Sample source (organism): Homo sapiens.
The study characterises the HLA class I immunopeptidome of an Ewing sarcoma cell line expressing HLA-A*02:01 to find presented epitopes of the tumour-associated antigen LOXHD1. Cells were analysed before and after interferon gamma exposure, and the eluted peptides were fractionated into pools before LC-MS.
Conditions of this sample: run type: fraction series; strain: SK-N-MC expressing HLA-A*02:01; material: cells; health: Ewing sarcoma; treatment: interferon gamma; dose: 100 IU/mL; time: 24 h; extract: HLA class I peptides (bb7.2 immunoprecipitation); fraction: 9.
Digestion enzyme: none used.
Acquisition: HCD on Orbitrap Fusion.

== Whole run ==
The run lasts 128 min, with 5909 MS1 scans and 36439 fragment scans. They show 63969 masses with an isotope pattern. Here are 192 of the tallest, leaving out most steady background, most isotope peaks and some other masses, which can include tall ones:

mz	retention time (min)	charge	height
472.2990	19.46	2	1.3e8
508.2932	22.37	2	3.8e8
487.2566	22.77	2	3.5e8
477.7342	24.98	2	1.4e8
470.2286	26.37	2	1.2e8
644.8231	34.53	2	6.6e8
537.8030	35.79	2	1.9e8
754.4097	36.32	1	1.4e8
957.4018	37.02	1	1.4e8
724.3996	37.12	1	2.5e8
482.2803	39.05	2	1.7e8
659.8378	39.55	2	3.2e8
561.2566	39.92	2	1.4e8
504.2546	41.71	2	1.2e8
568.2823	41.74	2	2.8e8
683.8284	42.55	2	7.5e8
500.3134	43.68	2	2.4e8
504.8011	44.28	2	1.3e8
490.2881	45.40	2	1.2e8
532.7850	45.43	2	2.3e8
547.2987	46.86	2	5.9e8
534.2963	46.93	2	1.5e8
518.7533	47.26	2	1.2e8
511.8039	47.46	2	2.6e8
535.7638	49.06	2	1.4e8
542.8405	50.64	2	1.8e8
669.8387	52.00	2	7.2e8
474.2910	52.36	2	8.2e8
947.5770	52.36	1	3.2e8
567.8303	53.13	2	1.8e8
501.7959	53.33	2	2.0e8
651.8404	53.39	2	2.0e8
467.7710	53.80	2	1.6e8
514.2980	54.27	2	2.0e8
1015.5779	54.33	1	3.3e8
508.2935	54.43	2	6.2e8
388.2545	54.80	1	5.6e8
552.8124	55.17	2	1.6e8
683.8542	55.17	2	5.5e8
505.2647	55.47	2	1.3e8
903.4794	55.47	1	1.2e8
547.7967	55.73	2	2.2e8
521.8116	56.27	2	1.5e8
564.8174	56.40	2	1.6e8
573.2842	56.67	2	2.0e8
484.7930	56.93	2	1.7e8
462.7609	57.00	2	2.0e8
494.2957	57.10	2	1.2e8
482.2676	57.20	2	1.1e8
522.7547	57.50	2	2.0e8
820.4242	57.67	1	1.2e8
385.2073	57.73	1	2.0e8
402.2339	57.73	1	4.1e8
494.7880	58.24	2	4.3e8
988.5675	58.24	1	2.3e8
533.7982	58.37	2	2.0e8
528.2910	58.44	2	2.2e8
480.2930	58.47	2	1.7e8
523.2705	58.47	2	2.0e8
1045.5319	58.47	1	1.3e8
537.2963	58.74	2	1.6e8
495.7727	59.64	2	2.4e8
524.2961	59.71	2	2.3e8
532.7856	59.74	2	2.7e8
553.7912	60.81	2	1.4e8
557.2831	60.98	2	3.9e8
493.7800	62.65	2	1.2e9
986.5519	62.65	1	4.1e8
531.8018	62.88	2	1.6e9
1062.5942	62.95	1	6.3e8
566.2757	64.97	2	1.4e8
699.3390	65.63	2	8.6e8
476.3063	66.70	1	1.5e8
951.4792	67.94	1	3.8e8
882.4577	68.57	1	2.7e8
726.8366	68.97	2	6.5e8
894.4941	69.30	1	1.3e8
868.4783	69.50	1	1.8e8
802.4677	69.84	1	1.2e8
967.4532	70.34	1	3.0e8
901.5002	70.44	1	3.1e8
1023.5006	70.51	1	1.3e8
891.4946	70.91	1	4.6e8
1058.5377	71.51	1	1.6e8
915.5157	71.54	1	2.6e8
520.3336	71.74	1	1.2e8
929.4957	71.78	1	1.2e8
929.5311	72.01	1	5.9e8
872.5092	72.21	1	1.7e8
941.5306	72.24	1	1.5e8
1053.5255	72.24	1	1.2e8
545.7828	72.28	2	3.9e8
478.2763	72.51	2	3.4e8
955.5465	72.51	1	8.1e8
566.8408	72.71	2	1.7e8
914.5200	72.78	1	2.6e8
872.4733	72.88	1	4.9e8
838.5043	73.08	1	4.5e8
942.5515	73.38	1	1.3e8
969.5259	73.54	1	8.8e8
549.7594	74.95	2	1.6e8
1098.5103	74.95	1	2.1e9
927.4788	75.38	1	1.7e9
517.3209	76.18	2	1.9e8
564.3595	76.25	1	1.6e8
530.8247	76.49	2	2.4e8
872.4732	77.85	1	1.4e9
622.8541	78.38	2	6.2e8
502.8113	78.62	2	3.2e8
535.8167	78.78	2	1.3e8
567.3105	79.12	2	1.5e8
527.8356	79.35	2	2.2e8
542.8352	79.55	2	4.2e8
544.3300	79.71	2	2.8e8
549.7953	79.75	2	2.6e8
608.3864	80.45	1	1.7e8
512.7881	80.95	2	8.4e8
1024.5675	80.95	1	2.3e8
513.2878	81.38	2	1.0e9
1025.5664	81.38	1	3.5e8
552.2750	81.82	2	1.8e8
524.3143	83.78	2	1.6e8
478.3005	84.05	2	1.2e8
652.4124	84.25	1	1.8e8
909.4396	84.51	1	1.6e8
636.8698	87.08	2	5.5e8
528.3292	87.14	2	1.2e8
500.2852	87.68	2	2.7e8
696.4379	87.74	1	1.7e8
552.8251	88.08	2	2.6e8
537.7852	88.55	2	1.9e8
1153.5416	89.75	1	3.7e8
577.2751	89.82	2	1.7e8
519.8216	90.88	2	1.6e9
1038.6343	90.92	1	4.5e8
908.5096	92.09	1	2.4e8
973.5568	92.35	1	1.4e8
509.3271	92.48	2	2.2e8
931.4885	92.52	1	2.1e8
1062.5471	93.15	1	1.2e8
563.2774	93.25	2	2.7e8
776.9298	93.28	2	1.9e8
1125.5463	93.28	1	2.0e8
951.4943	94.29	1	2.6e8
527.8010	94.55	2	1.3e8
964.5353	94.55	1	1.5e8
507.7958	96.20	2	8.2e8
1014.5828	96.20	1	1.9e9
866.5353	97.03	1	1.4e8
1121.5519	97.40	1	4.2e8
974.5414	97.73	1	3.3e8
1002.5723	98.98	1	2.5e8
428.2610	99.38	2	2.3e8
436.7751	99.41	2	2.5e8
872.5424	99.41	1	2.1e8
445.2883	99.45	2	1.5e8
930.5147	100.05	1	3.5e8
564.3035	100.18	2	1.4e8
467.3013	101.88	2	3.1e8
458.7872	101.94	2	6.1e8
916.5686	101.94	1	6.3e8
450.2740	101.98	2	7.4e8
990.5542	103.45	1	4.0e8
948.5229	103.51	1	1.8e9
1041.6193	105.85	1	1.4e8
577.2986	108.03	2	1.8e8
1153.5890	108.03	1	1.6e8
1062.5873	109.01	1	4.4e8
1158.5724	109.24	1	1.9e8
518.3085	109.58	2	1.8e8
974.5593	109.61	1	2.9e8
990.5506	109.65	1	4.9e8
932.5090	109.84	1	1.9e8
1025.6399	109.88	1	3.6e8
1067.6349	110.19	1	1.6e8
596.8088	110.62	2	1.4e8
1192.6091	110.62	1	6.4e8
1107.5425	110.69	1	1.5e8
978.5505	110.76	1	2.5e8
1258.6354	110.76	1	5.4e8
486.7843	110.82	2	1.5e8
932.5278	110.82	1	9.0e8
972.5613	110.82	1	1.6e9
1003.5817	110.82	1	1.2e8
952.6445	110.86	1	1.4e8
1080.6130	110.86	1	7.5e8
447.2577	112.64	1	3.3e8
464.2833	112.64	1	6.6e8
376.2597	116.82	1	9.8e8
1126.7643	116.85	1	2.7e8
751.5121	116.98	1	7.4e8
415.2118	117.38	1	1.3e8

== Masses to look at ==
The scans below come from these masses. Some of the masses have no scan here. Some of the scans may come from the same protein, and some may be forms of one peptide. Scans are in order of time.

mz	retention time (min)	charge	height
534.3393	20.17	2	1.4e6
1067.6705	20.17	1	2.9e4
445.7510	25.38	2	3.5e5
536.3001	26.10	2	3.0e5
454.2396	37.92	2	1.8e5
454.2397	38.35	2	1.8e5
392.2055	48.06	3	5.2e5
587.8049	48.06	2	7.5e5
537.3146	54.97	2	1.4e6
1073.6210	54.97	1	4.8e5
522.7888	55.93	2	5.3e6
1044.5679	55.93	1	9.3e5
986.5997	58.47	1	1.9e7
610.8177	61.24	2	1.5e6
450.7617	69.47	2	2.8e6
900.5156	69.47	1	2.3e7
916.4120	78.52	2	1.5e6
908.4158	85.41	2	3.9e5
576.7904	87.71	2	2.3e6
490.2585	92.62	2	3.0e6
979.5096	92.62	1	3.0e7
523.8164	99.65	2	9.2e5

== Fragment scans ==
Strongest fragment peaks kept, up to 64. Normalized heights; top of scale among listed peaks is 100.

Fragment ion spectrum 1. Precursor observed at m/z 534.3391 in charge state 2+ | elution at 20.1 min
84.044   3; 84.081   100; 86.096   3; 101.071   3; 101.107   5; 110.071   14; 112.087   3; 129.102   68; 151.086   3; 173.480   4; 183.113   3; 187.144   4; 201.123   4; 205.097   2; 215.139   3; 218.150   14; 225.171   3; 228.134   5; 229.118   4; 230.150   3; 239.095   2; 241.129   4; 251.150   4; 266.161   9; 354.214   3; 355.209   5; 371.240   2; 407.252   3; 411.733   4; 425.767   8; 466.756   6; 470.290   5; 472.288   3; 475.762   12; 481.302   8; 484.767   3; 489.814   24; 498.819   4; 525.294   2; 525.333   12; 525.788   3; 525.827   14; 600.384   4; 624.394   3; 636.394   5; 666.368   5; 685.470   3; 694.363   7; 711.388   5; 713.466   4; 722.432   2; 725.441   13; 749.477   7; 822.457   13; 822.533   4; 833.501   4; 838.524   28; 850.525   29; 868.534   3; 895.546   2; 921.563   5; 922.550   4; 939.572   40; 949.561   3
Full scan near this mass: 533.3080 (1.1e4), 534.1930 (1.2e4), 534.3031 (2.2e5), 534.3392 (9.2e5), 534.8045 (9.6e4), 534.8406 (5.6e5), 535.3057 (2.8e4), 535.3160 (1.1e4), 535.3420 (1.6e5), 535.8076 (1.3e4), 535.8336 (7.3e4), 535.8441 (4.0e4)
ID: KTITRLHKA
Confidence in the match: very strong
Other possibilities: n/a
What each peak is:
84.081  imm. K-NH3
939.572  y8
850.525  b7
838.524  y7
489.814  b8(2+)
525.827  parent-NH3(2+)
110.071  imm. H
218.150  y2
725.441  y6
525.333  parent-H2O(2+)
266.161  int HK
481.302  b8-NH3(2+)
425.767  b7(2+)
355.209  y3
470.290  y8(2+)
921.563  y8-H2O
101.107  a1
833.501  b7-NH3
922.550  y8-NH3
187.144  int TI-CO
822.533  a7
201.123  y2-NH3
713.466  b6
251.150  int LH
600.384  b5
472.288  int TITR
86.096  imm. L/I
215.139  int TI
624.394  y5
407.252  int RLH
685.470  a6
112.087  imm. R-NH3
230.150  b2
371.240  int ITR

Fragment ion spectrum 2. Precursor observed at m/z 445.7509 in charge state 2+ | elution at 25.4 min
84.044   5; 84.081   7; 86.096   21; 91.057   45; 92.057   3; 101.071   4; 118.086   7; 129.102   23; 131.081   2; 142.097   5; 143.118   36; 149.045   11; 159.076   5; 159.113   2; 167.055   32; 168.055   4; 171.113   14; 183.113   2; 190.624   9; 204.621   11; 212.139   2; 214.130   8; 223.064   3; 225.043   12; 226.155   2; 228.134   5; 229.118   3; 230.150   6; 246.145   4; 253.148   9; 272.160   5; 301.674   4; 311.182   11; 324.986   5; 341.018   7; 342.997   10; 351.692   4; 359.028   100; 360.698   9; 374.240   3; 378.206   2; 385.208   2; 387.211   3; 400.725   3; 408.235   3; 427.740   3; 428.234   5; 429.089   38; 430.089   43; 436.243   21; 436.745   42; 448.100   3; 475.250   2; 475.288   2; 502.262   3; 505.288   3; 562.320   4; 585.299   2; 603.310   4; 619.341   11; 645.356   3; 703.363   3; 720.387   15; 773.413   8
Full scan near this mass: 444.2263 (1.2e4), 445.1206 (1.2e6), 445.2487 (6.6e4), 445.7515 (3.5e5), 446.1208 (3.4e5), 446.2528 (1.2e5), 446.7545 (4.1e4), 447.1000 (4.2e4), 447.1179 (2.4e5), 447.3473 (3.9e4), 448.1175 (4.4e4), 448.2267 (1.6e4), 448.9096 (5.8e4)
ID: GLTGSTKQV
Confidence in the match: very strong
Other possibilities: n/a
What each peak is:
436.745  parent-H2O(2+)
143.118  a2
86.096  imm. L/I
720.387  y7
171.113  b2
619.341  y6
360.698  y7(2+)
773.413  b8
84.081  imm. K-NH3
118.086  y1
228.134  y2-H2O
84.044  imm. Q-NH3
272.160  b3
562.320  y5
351.692  y7-H2O(2+)
246.145  y2
101.071  imm. Q
645.356  b7
408.235  y8-H2O(2+)
229.118  y2-NH3
374.240  y3
387.211  b8(2+)
703.363  y7-NH3
475.288  y4
378.206  b8-H2O(2+)

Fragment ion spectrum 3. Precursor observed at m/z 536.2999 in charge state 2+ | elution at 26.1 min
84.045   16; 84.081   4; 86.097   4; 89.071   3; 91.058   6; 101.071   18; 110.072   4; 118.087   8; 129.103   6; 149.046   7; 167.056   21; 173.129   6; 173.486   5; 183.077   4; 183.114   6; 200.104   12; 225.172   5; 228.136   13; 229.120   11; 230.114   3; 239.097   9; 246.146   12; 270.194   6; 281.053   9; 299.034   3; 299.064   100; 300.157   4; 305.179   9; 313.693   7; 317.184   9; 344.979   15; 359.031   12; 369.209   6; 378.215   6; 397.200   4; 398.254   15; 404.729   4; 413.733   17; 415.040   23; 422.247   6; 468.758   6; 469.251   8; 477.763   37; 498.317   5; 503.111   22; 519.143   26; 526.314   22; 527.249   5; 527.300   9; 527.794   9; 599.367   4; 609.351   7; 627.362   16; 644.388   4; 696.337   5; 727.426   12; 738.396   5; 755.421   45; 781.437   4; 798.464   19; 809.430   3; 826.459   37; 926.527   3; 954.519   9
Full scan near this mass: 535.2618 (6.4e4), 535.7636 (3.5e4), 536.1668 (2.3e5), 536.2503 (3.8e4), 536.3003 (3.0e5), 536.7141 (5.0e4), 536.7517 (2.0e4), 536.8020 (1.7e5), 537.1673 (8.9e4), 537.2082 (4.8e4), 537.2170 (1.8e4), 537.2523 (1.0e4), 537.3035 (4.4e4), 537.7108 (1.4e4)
ID: RLQQTQAQV
Confidence in the match: very strong
Other possibilities: n/a
What each peak is:
755.421  b6
826.459  b7
477.763  b8(2+)
526.314  b4
798.464  a7
101.071  imm. Q
413.733  b7(2+)
84.045  imm. Q-NH3
627.362  b5
398.254  b3
228.136  y2-H2O
727.426  a6
200.104  int QA
246.146  y2
229.120  y2-NH3
954.519  b8
305.179  b5-H2O(2+)
317.184  y3
527.300  parent-H2O(2+)
527.794  parent-NH3(2+)
469.251  b8-NH3(2+)
118.087  y1
609.351  b5-H2O
369.209  b6-H2O(2+)
468.758  b8-H2O(2+)
378.215  b6(2+)
270.194  b2
498.317  a4
738.396  b6-NH3
599.367  a5
86.097  imm. L/I
300.157  y3-NH3
404.729  b7-H2O(2+)
230.114  int QT
926.527  a8
809.430  b7-NH3

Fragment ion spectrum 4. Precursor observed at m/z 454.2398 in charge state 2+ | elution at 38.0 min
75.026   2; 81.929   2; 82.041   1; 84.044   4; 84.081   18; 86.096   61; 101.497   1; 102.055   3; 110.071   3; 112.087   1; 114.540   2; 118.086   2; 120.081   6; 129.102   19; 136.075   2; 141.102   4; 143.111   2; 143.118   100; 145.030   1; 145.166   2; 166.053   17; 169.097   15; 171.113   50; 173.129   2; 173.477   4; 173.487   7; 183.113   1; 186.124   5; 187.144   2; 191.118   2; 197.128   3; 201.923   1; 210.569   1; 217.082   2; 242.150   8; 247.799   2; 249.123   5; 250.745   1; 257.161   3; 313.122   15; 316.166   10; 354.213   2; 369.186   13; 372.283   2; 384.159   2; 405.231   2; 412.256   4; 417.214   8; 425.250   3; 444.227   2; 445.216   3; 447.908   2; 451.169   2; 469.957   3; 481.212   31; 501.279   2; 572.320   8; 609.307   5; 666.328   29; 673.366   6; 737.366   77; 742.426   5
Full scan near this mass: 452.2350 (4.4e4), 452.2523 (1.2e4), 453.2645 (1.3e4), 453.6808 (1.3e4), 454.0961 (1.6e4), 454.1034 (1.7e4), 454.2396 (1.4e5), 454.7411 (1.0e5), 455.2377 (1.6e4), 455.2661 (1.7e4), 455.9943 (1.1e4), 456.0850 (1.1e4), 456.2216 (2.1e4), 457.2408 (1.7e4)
ID: GLAGKPAFM[+15.9949]
Confidence in the match: very strong
Other possibilities: n/a
What each peak is:
143.118  a2
737.366  y7
86.096  imm. L/I
171.113  b2
481.212  y4
666.328  y6
84.081  imm. K-NH3
166.053  y1
169.097  int PA
313.122  y2
369.186  y7(2+)
316.166  int PAF
417.214  y8-NH3(2+)
242.150  b3
120.081  imm. F
673.366  y7-CH4SO
186.124  int GK
742.426  b8
609.307  y5
249.123  y2-CH4SO
141.102  int PA-CO
257.161  int AGK
102.055  y1-CH4SO
384.159  y3
354.213  int AGKP

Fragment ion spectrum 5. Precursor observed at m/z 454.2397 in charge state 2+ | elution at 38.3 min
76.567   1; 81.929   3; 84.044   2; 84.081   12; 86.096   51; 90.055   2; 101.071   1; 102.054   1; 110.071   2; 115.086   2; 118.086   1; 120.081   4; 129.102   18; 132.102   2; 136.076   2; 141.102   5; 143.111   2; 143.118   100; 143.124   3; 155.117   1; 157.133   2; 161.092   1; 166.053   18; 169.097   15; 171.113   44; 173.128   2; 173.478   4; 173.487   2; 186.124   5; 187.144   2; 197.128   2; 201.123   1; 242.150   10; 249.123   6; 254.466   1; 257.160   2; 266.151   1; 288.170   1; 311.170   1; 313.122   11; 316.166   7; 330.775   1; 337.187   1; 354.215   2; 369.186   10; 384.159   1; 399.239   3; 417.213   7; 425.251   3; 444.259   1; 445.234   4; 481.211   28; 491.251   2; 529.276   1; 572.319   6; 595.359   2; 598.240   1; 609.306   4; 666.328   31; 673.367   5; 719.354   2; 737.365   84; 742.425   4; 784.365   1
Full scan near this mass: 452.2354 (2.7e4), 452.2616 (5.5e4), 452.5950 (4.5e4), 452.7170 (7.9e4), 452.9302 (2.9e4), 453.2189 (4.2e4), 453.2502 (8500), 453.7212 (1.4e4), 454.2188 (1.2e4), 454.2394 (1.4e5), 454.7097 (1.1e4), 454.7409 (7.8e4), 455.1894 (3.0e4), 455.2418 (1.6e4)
Same precursor as scan 4 and at about the same time. Shared peaks include scan 4's y1, y2, y3, y4, y5, y6, y7 and y7(2+).
ID: GLAGKPAFM[+15.9949]
Confidence in the match: very strong
Other possibilities: n/a
What each peak is:
143.118  a2
737.365  y7
86.096  imm. L/I
171.113  b2
666.328  y6
481.211  y4
166.053  y1
169.097  int PA
84.081  imm. K-NH3
313.122  y2
369.186  y7(2+)
242.150  b3
316.166  int PAF
417.213  y8-NH3(2+)
249.123  y2-CH4SO
673.367  y7-CH4SO
186.124  int GK
141.102  int PA-CO
609.306  y5
120.081  imm. F
742.425  b8
445.234  parent-H2O(2+)
257.160  int AGK
354.215  int AGKP
595.359  b7
337.187  y7-CH4SO(2+)
444.259  int KPAF
384.159  y3
102.054  y1-CH4SO

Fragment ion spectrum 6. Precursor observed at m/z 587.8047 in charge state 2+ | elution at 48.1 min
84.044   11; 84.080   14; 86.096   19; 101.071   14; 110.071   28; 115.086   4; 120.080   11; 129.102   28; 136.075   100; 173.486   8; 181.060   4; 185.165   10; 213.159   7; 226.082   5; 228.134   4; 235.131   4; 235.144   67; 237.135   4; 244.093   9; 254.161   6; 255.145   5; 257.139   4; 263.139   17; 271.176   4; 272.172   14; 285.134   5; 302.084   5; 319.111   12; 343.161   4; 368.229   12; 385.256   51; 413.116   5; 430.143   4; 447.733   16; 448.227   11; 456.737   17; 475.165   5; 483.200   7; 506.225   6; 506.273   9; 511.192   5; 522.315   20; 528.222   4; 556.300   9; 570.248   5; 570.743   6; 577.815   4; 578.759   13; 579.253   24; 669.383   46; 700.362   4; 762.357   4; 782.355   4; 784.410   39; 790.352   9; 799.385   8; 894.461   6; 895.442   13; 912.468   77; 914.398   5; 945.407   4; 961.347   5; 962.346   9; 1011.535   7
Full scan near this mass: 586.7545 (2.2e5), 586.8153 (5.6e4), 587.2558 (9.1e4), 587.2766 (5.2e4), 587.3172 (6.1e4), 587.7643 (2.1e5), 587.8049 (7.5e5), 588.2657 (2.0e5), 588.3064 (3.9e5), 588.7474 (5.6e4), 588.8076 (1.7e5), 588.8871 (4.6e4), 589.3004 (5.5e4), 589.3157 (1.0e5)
ID: YVQDFHPRL
Confidence in the match: very strong
Other possibilities: n/a
What each peak is:
136.075  imm. Y
912.468  y7
235.144  a2
385.256  y3
669.383  y5
784.410  y6
110.071  imm. H
522.315  y4
86.096  imm. L/I
263.139  b2
456.737  y7(2+)
447.733  y7-H2O(2+)
101.071  imm. Q
895.442  y7-NH3
368.229  y3-NH3
84.044  imm. Q-NH3
120.080  imm. F
448.227  y7-NH3(2+)
506.273  y8(2+)
790.352  b6
244.093  int QD
1011.535  y8
254.161  int PR
506.225  b4
894.461  y7-H2O
285.134  int FH
228.134  int VQ
343.161  int VQD
257.139  int FH-CO
271.176  y2-NH3
528.222  int QDFH
762.357  a6

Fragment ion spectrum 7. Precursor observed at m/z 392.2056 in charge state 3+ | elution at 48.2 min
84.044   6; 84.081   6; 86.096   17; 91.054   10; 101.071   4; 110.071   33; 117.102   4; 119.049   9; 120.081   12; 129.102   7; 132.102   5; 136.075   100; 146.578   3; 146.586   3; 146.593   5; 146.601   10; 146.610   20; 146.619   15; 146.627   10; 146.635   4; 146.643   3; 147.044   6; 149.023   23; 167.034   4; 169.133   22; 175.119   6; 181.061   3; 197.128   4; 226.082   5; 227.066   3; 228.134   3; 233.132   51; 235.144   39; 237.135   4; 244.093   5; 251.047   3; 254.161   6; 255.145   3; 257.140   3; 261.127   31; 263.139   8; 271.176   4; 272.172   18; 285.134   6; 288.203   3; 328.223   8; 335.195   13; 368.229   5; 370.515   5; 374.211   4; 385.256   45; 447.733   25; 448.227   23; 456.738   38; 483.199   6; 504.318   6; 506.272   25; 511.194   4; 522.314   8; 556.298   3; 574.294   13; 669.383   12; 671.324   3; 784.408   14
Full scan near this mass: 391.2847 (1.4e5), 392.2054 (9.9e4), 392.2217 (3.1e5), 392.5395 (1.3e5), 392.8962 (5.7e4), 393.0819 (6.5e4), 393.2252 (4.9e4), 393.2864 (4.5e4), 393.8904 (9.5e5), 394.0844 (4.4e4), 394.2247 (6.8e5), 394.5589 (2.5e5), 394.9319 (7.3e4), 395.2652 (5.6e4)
Same neutral mass as scan 6, in a different charge state and at about the same time. The peaks in common include scan 6's b2, y3, y4, y5, y6, y7(2+) and y8(2+).
ID: YVQDFHPRL
Confidence in the match: very strong
Other possibilities: n/a
What each peak is:
136.075  imm. Y
385.256  y3
235.144  a2
456.738  y7(2+)
110.071  imm. H
447.733  y7-H2O(2+)
506.272  y8(2+)
448.227  y7-NH3(2+)
86.096  imm. L/I
784.408  y6
335.195  y5(2+)
120.081  imm. F
669.383  y5
522.314  y4
263.139  b2
285.134  int FH
254.161  int PR
84.044  imm. Q-NH3
368.229  y3-NH3
244.093  int QD
132.102  y1
271.176  y2-NH3
101.071  imm. Q
228.134  int VQ
257.140  int FH-CO
288.203  y2

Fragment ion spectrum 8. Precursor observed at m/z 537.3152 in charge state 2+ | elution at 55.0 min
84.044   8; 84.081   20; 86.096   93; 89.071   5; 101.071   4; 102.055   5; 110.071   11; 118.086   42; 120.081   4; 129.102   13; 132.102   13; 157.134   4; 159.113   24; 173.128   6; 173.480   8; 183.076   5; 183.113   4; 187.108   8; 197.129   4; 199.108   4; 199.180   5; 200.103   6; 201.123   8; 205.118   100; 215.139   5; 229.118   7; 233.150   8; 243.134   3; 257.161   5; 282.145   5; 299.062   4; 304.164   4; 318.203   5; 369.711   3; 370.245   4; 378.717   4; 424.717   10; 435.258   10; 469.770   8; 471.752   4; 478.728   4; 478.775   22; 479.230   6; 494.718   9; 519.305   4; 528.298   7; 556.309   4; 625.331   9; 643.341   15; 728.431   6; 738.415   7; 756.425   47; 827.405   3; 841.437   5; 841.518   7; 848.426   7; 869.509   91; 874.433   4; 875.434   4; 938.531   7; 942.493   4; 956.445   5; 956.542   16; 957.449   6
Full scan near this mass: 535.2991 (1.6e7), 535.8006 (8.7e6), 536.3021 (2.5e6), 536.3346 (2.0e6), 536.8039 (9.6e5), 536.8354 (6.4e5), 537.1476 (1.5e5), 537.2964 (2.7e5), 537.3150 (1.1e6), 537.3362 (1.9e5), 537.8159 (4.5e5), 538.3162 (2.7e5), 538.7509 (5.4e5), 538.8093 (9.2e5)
ID: KGAPTTSLISV
Confidence in the match: strong
Other possibilities: n/a
What each peak is:
205.118  y2
86.096  imm. L/I
869.509  b9
756.425  b8
118.086  y1
478.775  b10(2+)
84.081  imm. K-NH3
956.542  b10
643.341  b7
435.258  b9(2+)
625.331  b7-H2O
187.108  y2-H2O
201.123  int SL
469.770  b10-H2O(2+)
938.531  b10-H2O
841.518  a9
738.415  b8-H2O
728.431  a8
173.128  int SL-CO
257.161  b3
318.203  y3
183.113  int SL-H2O
378.717  b8(2+)
556.309  b6
199.108  int PT
369.711  b8-H2O(2+)

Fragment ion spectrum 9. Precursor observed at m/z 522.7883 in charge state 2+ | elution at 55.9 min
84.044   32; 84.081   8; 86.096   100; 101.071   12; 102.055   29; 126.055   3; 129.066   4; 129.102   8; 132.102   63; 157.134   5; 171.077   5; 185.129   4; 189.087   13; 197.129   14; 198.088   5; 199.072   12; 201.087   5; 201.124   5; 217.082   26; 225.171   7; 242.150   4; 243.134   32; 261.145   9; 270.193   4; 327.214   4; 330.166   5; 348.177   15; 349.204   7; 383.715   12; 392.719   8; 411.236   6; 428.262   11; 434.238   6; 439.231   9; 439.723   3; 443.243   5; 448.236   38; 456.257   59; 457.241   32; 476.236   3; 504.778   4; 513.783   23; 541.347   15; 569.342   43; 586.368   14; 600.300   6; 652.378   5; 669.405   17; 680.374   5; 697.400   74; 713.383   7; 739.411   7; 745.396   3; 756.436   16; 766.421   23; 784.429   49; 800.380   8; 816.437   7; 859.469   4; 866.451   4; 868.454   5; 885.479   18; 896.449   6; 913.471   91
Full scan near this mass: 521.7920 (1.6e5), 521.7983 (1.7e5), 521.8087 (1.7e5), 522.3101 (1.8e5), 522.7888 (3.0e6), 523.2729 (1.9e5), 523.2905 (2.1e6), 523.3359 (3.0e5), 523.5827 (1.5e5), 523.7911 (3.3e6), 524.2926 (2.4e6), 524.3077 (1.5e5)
ID: RLGELQSEL
Confidence in the match: very strong
Other possibilities: n/a
What each peak is:
86.096  imm. L/I
913.471  b8
697.400  b6
132.102  y1
456.257  b4
784.429  b7
569.342  b5
448.236  b8-H2O(2+)
457.241  b8(2+)
243.134  y2-H2O
84.044  imm. E-H2O
102.055  imm. E
217.082  int SE
513.783  parent-H2O(2+)
766.421  b7-H2O
885.479  a8
669.405  a6
756.436  a7
541.347  a5
348.177  y3
189.087  int SE-CO
383.715  b7-H2O(2+)
199.072  int SE-H2O
101.071  imm. Q
428.262  a4
439.231  b4-NH3
261.145  y2
392.719  b7(2+)
349.204  b6(2+)
896.449  b8-NH3
680.374  b6-NH3
330.166  y3-H2O
327.214  b3
242.150  int LQ
270.193  b2
476.236  y4

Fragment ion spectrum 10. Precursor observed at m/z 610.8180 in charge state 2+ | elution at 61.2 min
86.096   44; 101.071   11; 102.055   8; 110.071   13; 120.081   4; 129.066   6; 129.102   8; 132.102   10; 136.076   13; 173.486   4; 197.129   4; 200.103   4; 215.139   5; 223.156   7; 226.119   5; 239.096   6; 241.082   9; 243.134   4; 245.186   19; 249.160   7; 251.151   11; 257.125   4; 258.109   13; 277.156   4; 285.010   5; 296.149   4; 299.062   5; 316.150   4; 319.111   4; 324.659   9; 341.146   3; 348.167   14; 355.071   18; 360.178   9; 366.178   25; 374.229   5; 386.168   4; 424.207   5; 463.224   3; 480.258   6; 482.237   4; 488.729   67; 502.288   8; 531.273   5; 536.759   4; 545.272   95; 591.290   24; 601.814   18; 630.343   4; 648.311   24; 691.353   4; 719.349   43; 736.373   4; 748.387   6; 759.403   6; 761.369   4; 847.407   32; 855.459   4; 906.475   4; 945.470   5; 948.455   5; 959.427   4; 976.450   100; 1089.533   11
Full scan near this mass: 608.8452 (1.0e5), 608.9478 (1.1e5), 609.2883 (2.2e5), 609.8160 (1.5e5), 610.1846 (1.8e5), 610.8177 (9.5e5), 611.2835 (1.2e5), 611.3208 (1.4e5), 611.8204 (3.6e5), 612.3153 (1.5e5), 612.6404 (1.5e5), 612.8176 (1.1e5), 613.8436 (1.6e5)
ID: HLDPQGAQELL
Confidence in the match: very strong
Other possibilities: n/a
What each peak is:
976.450  b9
545.272  b10(2+)
488.729  b9(2+)
86.096  imm. L/I
719.349  b7
847.407  b8
366.178  b3
591.290  b5
648.311  b6
245.186  y2
601.814  parent-H2O(2+)
348.167  b3-H2O
258.109  int QE
110.071  imm. H
251.151  b2
1089.533  b10
101.071  imm. Q
132.102  y1
360.178  b7(2+)
324.659  b6(2+)
102.055  imm. E
502.288  y4
223.156  a2
129.066  int GA
424.207  b8(2+)
215.139  int EL-CO
948.455  a9
226.119  int PQ
374.229  y3
691.353  a7
257.125  int QGA
296.149  b5(2+)
200.103  int AQ
536.759  b10-NH3(2+)
630.343  y6
482.237  int PQGAQ
243.134  int EL
959.427  b9-NH3
386.168  int GAQE
855.459  y8
341.146  int DPQ
Apparently also in the isolation window: YLADPAKFPEA, charge 2, m/z 611.31; its peaks: b2 277.156, y3 316.150, b7 759.403, b8 906.475, y9 945.470

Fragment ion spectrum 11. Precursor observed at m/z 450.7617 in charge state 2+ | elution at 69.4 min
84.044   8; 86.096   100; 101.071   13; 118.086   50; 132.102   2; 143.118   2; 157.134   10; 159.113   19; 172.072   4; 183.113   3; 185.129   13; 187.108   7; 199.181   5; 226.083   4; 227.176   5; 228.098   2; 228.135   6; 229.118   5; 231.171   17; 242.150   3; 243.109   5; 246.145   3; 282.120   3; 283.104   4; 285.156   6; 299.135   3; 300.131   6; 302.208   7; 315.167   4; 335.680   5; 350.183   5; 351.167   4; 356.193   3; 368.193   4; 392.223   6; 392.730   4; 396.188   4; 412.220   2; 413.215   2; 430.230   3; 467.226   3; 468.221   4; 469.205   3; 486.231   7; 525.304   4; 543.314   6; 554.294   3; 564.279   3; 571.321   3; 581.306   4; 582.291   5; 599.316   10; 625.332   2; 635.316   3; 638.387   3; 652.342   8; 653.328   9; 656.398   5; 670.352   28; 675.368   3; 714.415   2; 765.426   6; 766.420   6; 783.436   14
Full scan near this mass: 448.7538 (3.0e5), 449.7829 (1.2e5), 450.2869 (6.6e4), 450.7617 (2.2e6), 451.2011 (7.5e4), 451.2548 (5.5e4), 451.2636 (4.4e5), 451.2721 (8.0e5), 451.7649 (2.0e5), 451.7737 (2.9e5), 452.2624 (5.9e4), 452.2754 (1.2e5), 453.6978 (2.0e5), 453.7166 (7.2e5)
ID: SVQNGIALV
Confidence in the match: very strong
Other possibilities: n/a
What each peak is:
86.096  imm. L/I
118.086  y1
670.352  b7
159.113  a2
231.171  y2
783.436  b8
185.129  int IA
101.071  imm. Q
157.134  int IA-CO
599.316  b6
653.328  b7-NH3
652.342  b7-H2O
84.044  imm. Q-NH3
187.108  b2
486.231  b5
302.208  y3
228.135  int VQ
765.426  b8-H2O
300.131  int QNG
285.156  int NGI
582.291  b6-NH3
243.109  int QN
581.306  b6-H2O
468.221  b5-H2O
172.072  int NG
315.167  b3
571.321  a6
356.193  int NGIA
469.205  b5-NH3
242.150  int GIA
413.215  int QNGI
714.415  y7

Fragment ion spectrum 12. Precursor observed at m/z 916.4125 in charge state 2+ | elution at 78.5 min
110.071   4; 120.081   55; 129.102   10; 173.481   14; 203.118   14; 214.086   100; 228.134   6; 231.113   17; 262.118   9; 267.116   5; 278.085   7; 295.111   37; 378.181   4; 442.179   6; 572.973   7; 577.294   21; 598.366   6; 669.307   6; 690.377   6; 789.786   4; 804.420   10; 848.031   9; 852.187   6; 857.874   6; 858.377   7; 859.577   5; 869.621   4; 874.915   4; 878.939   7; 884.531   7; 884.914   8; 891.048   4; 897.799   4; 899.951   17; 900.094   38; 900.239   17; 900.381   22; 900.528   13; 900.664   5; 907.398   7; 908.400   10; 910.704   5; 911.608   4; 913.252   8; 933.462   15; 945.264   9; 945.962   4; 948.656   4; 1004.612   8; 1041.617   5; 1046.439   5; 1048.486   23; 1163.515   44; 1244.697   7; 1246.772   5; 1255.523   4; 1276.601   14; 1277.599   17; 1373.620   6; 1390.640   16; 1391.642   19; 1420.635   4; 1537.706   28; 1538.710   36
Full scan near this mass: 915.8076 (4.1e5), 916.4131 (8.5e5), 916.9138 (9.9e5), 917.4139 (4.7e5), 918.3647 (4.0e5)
ID: FM[+15.9949]FNLDDENIRTSDV
Confidence in the match: very strong
Other possibilities: n/a
What each peak is:
120.081  imm. F
1163.515  y10
295.111  b2
1538.710  y13 isotope
1537.706  y13
1048.486  y9
577.294  y5
1391.642  y12 isotope
231.113  b2-CH4SO
1277.599  y11 isotope
1390.640  y12
933.462  y8
1276.601  y11
804.420  y7
907.398  parent-H2O(2+)
858.377  b14(2+) isotope
442.179  b3
690.377  y6
1373.620  y12-NH3
669.307  b5
857.874  b14(2+)
267.116  a2
1255.523  b10
378.181  b3-CH4SO

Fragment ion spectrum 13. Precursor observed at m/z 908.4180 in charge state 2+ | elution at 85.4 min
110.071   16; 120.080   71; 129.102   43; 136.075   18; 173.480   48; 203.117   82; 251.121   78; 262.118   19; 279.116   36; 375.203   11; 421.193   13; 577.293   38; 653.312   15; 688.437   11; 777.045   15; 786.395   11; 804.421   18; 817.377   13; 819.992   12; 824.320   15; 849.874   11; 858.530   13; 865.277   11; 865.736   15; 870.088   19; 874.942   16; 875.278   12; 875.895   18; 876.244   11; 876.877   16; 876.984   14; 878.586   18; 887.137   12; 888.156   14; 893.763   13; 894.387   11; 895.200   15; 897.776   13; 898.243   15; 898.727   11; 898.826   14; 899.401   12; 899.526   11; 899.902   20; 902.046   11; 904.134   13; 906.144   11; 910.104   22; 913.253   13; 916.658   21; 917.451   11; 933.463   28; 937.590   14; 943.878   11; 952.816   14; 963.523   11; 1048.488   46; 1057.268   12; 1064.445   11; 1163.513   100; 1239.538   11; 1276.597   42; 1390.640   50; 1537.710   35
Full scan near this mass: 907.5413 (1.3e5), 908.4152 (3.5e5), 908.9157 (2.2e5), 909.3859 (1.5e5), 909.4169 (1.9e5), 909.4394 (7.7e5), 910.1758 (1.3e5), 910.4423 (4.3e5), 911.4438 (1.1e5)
Relative to scan 12, this peptide measures about 15.99 Da lighter. Shared peaks include scan 12's y5, y7, y8, y9, y10, y11, y12 and y13. Shifted by that mass, divided by the ion's charge: that scan's b2 to 279.116, b5 to 653.312, b10 to 1239.538, b14(2+) to 849.874.
ID: FMFNLDDENIRTSDV
Confidence in the match: very strong
Other possibilities: n/a
What each peak is:
1163.513  y10
251.121  a2
120.080  imm. F
1390.640  y12
1048.488  y9
1276.597  y11
577.293  y5
279.116  b2
1537.710  y13
933.463  y8
899.902  parent-NH3(2+)
262.118  int FN
804.421  y7
653.312  b5
421.193  y4
899.401  parent-H2O(2+)
849.874  b14(2+)
375.203  int FNL
1239.538  b10

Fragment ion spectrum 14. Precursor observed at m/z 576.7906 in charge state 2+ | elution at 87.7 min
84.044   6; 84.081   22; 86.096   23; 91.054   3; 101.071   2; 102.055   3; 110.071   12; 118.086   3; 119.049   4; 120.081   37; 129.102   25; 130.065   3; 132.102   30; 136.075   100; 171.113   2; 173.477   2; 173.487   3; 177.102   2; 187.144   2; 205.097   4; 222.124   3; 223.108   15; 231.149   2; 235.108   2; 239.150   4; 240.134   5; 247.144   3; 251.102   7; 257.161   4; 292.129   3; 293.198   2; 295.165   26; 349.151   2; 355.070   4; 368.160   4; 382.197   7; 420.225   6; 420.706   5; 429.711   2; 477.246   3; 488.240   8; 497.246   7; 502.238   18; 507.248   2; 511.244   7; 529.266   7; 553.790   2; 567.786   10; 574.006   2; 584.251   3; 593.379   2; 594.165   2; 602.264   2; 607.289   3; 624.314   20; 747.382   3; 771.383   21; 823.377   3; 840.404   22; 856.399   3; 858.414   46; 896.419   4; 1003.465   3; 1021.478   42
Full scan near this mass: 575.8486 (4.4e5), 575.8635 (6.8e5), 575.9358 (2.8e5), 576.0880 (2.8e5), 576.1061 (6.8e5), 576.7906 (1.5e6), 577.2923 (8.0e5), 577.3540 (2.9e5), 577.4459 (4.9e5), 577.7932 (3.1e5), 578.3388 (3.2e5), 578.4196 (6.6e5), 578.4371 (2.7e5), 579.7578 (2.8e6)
ID: KQYGFFSYL
Confidence in the match: very strong
Other possibilities: n/a
What each peak is:
136.075  imm. Y
858.414  b7
1021.478  b8
120.081  imm. F
132.102  y1
295.165  y2
86.096  imm. L/I
84.081  imm. K-NH3
840.404  b7-H2O
771.383  b6
624.314  b5
502.238  b8-H2O(2+)
223.108  int SY-CO
567.786  parent-H2O(2+)
529.266  y4
251.102  int SY
511.244  b8(2+)
382.197  y3
420.225  b3
84.044  imm. Q-NH3
240.134  b2-NH3
420.706  b7-H2O(2+)
257.161  b2
896.419  y7
239.150  b2-H2O
368.160  int YGF
205.097  int GF
292.129  int QY
477.246  b4
1003.465  b8-H2O
607.289  b5-NH3
349.151  int QYG
177.102  int GF-CO
235.108  int FS
101.071  imm. Q
429.711  b7(2+)

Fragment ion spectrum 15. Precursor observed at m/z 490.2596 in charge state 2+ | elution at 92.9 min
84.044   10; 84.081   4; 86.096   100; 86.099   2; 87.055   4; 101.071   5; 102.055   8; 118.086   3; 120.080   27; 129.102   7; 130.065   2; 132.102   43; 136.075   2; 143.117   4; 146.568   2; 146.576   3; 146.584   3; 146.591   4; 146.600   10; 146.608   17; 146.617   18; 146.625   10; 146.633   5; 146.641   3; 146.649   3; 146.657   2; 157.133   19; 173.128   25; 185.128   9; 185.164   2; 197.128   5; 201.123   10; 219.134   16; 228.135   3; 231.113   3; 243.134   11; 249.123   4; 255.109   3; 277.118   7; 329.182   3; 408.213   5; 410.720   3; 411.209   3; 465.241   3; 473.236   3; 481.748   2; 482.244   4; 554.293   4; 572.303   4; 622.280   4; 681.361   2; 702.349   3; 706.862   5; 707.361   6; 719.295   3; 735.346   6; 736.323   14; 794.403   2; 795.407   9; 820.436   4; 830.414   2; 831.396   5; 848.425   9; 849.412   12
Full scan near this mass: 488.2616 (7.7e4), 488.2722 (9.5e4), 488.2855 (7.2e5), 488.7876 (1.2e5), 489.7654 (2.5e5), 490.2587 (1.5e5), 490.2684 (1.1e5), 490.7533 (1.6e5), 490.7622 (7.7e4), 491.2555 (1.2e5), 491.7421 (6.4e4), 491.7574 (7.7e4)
ID: SLGNTVFEL
Confidence in the match: strong
Other possibilities: n/a
What each peak is:
86.096  imm. L/I
132.102  y1
120.080  imm. F
173.128  a2
243.134  y2-H2O
84.044  imm. E-H2O
201.123  b2
102.055  imm. E
277.118  int FE
408.213  y3
831.396  b8-NH3
87.055  imm. N
249.123  int FE-CO
554.293  b6-H2O
572.303  b6
473.236  b5
702.349  b7-NH3
481.748  parent-NH3(2+)

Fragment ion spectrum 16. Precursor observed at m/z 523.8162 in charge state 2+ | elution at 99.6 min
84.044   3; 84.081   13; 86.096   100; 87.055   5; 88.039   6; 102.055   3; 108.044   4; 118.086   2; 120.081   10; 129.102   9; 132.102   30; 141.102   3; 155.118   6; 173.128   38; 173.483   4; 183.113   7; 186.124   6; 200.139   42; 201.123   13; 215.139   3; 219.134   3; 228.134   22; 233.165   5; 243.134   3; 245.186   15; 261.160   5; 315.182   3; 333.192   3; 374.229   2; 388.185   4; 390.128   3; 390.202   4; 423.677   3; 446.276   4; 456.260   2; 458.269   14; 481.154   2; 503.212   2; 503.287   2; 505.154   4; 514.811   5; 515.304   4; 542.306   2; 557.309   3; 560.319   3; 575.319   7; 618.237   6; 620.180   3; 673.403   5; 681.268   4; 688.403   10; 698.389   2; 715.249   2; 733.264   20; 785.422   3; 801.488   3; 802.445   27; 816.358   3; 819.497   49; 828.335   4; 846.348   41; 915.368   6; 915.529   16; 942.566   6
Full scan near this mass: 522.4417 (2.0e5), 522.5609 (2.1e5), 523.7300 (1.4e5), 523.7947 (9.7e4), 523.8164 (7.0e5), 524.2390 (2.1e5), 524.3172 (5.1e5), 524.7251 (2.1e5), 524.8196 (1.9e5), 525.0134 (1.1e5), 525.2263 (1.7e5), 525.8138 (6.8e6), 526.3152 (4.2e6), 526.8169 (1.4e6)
ID: NLGKFLELL
Confidence in the match: moderate
Other possibilities: NLKGFIEII (very weak)
What each peak is (first sequence):
86.096  imm. L/I
819.497  y7
200.139  a2
132.102  y1
802.445  b7
228.134  b2
915.529  b8
245.186  y2
458.269  b8(2+)
84.081  imm. K-NH3
120.081  imm. F
186.124  int GK
673.403  b6
87.055  a1
514.811  parent-H2O(2+)
261.160  int FL
233.165  int FL-CO
446.276  int LGKF
515.304  parent-NH3(2+)
390.202  int FLE
243.134  int LE
560.319  b5
801.488  y7-H2O
84.044  imm. E-H2O
215.139  int LE-CO
102.055  imm. E
333.192  int GKF
785.422  b7-NH3
374.229  y3
503.287  int FLEL
542.306  b5-H2O

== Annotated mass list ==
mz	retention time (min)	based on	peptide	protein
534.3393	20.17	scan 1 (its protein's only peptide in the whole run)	KTITRLHKA	FAR1 (rests on one peptide)
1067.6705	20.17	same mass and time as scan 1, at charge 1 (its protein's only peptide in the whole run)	KTITRLHKA	FAR1 (rests on one peptide)
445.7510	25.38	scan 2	GLTGSTKQV	SCO2
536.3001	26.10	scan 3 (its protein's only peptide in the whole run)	RLQQTQAQV	VAMP2 (or a close relative) (rests on one peptide)
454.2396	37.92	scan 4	GLAGKPAFM[+15.9949]	SMC5
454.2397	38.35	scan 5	GLAGKPAFM[+15.9949]	SMC5
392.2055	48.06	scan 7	YVQDFHPRL	SCO2
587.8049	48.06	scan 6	YVQDFHPRL	SCO2
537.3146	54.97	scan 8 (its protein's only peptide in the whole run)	KGAPTTSLISV	ALDH7A1 (rests on one peptide)
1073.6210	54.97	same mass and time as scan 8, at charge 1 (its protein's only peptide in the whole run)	KGAPTTSLISV	ALDH7A1 (rests on one peptide)
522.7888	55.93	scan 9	RLGELQSEL	INTS4
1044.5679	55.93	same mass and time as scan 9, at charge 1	RLGELQSEL	INTS4
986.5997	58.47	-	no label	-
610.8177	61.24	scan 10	HLDPQGAQELL	INTS4
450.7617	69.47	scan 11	SVQNGIALV	PJA2
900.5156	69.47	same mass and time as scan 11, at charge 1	SVQNGIALV	PJA2
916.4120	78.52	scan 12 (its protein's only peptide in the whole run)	FM[+15.9949]FNLDDENIRTSDV	PLEKHA2 (rests on one peptide)
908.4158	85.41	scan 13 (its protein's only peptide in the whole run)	FMFNLDDENIRTSDV	PLEKHA2 (rests on one peptide)
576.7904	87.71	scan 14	KQYGFFSYL	SMC5
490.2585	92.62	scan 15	SLGNTVFEL	PJA2
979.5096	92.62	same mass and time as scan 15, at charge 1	SLGNTVFEL	PJA2
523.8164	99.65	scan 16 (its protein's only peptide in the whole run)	NLGKFLELL (uncertain)	TMEM214, if the peptide is right (rests on one peptide)

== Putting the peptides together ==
- Scans 2, 6 and 7: 2 peptides of Protein SCO2 homolog, mitochondrial (SCO2, O43819). These scans cover residues 180-188 and 190-198 of its 266 residues.
- Scans 4, 5 and 14: 2 peptides of Structural maintenance of chromosomes protein 5 (SMC5, Q8IY18). These scans cover residues 96-104 and 558-566 of its 1101 residues.
- Scans 9 and 10: 2 peptides of Integrator complex subunit 4 (INTS4, Q96HW7). These scans cover residues 626-636 and 645-653 of its 963 residues.
- Scans 11 and 15: 2 peptides of E3 ubiquitin-protein ligase Praja-2 (PJA2, O43164). These scans cover residues 155-163 and 196-204 of its 708 residues.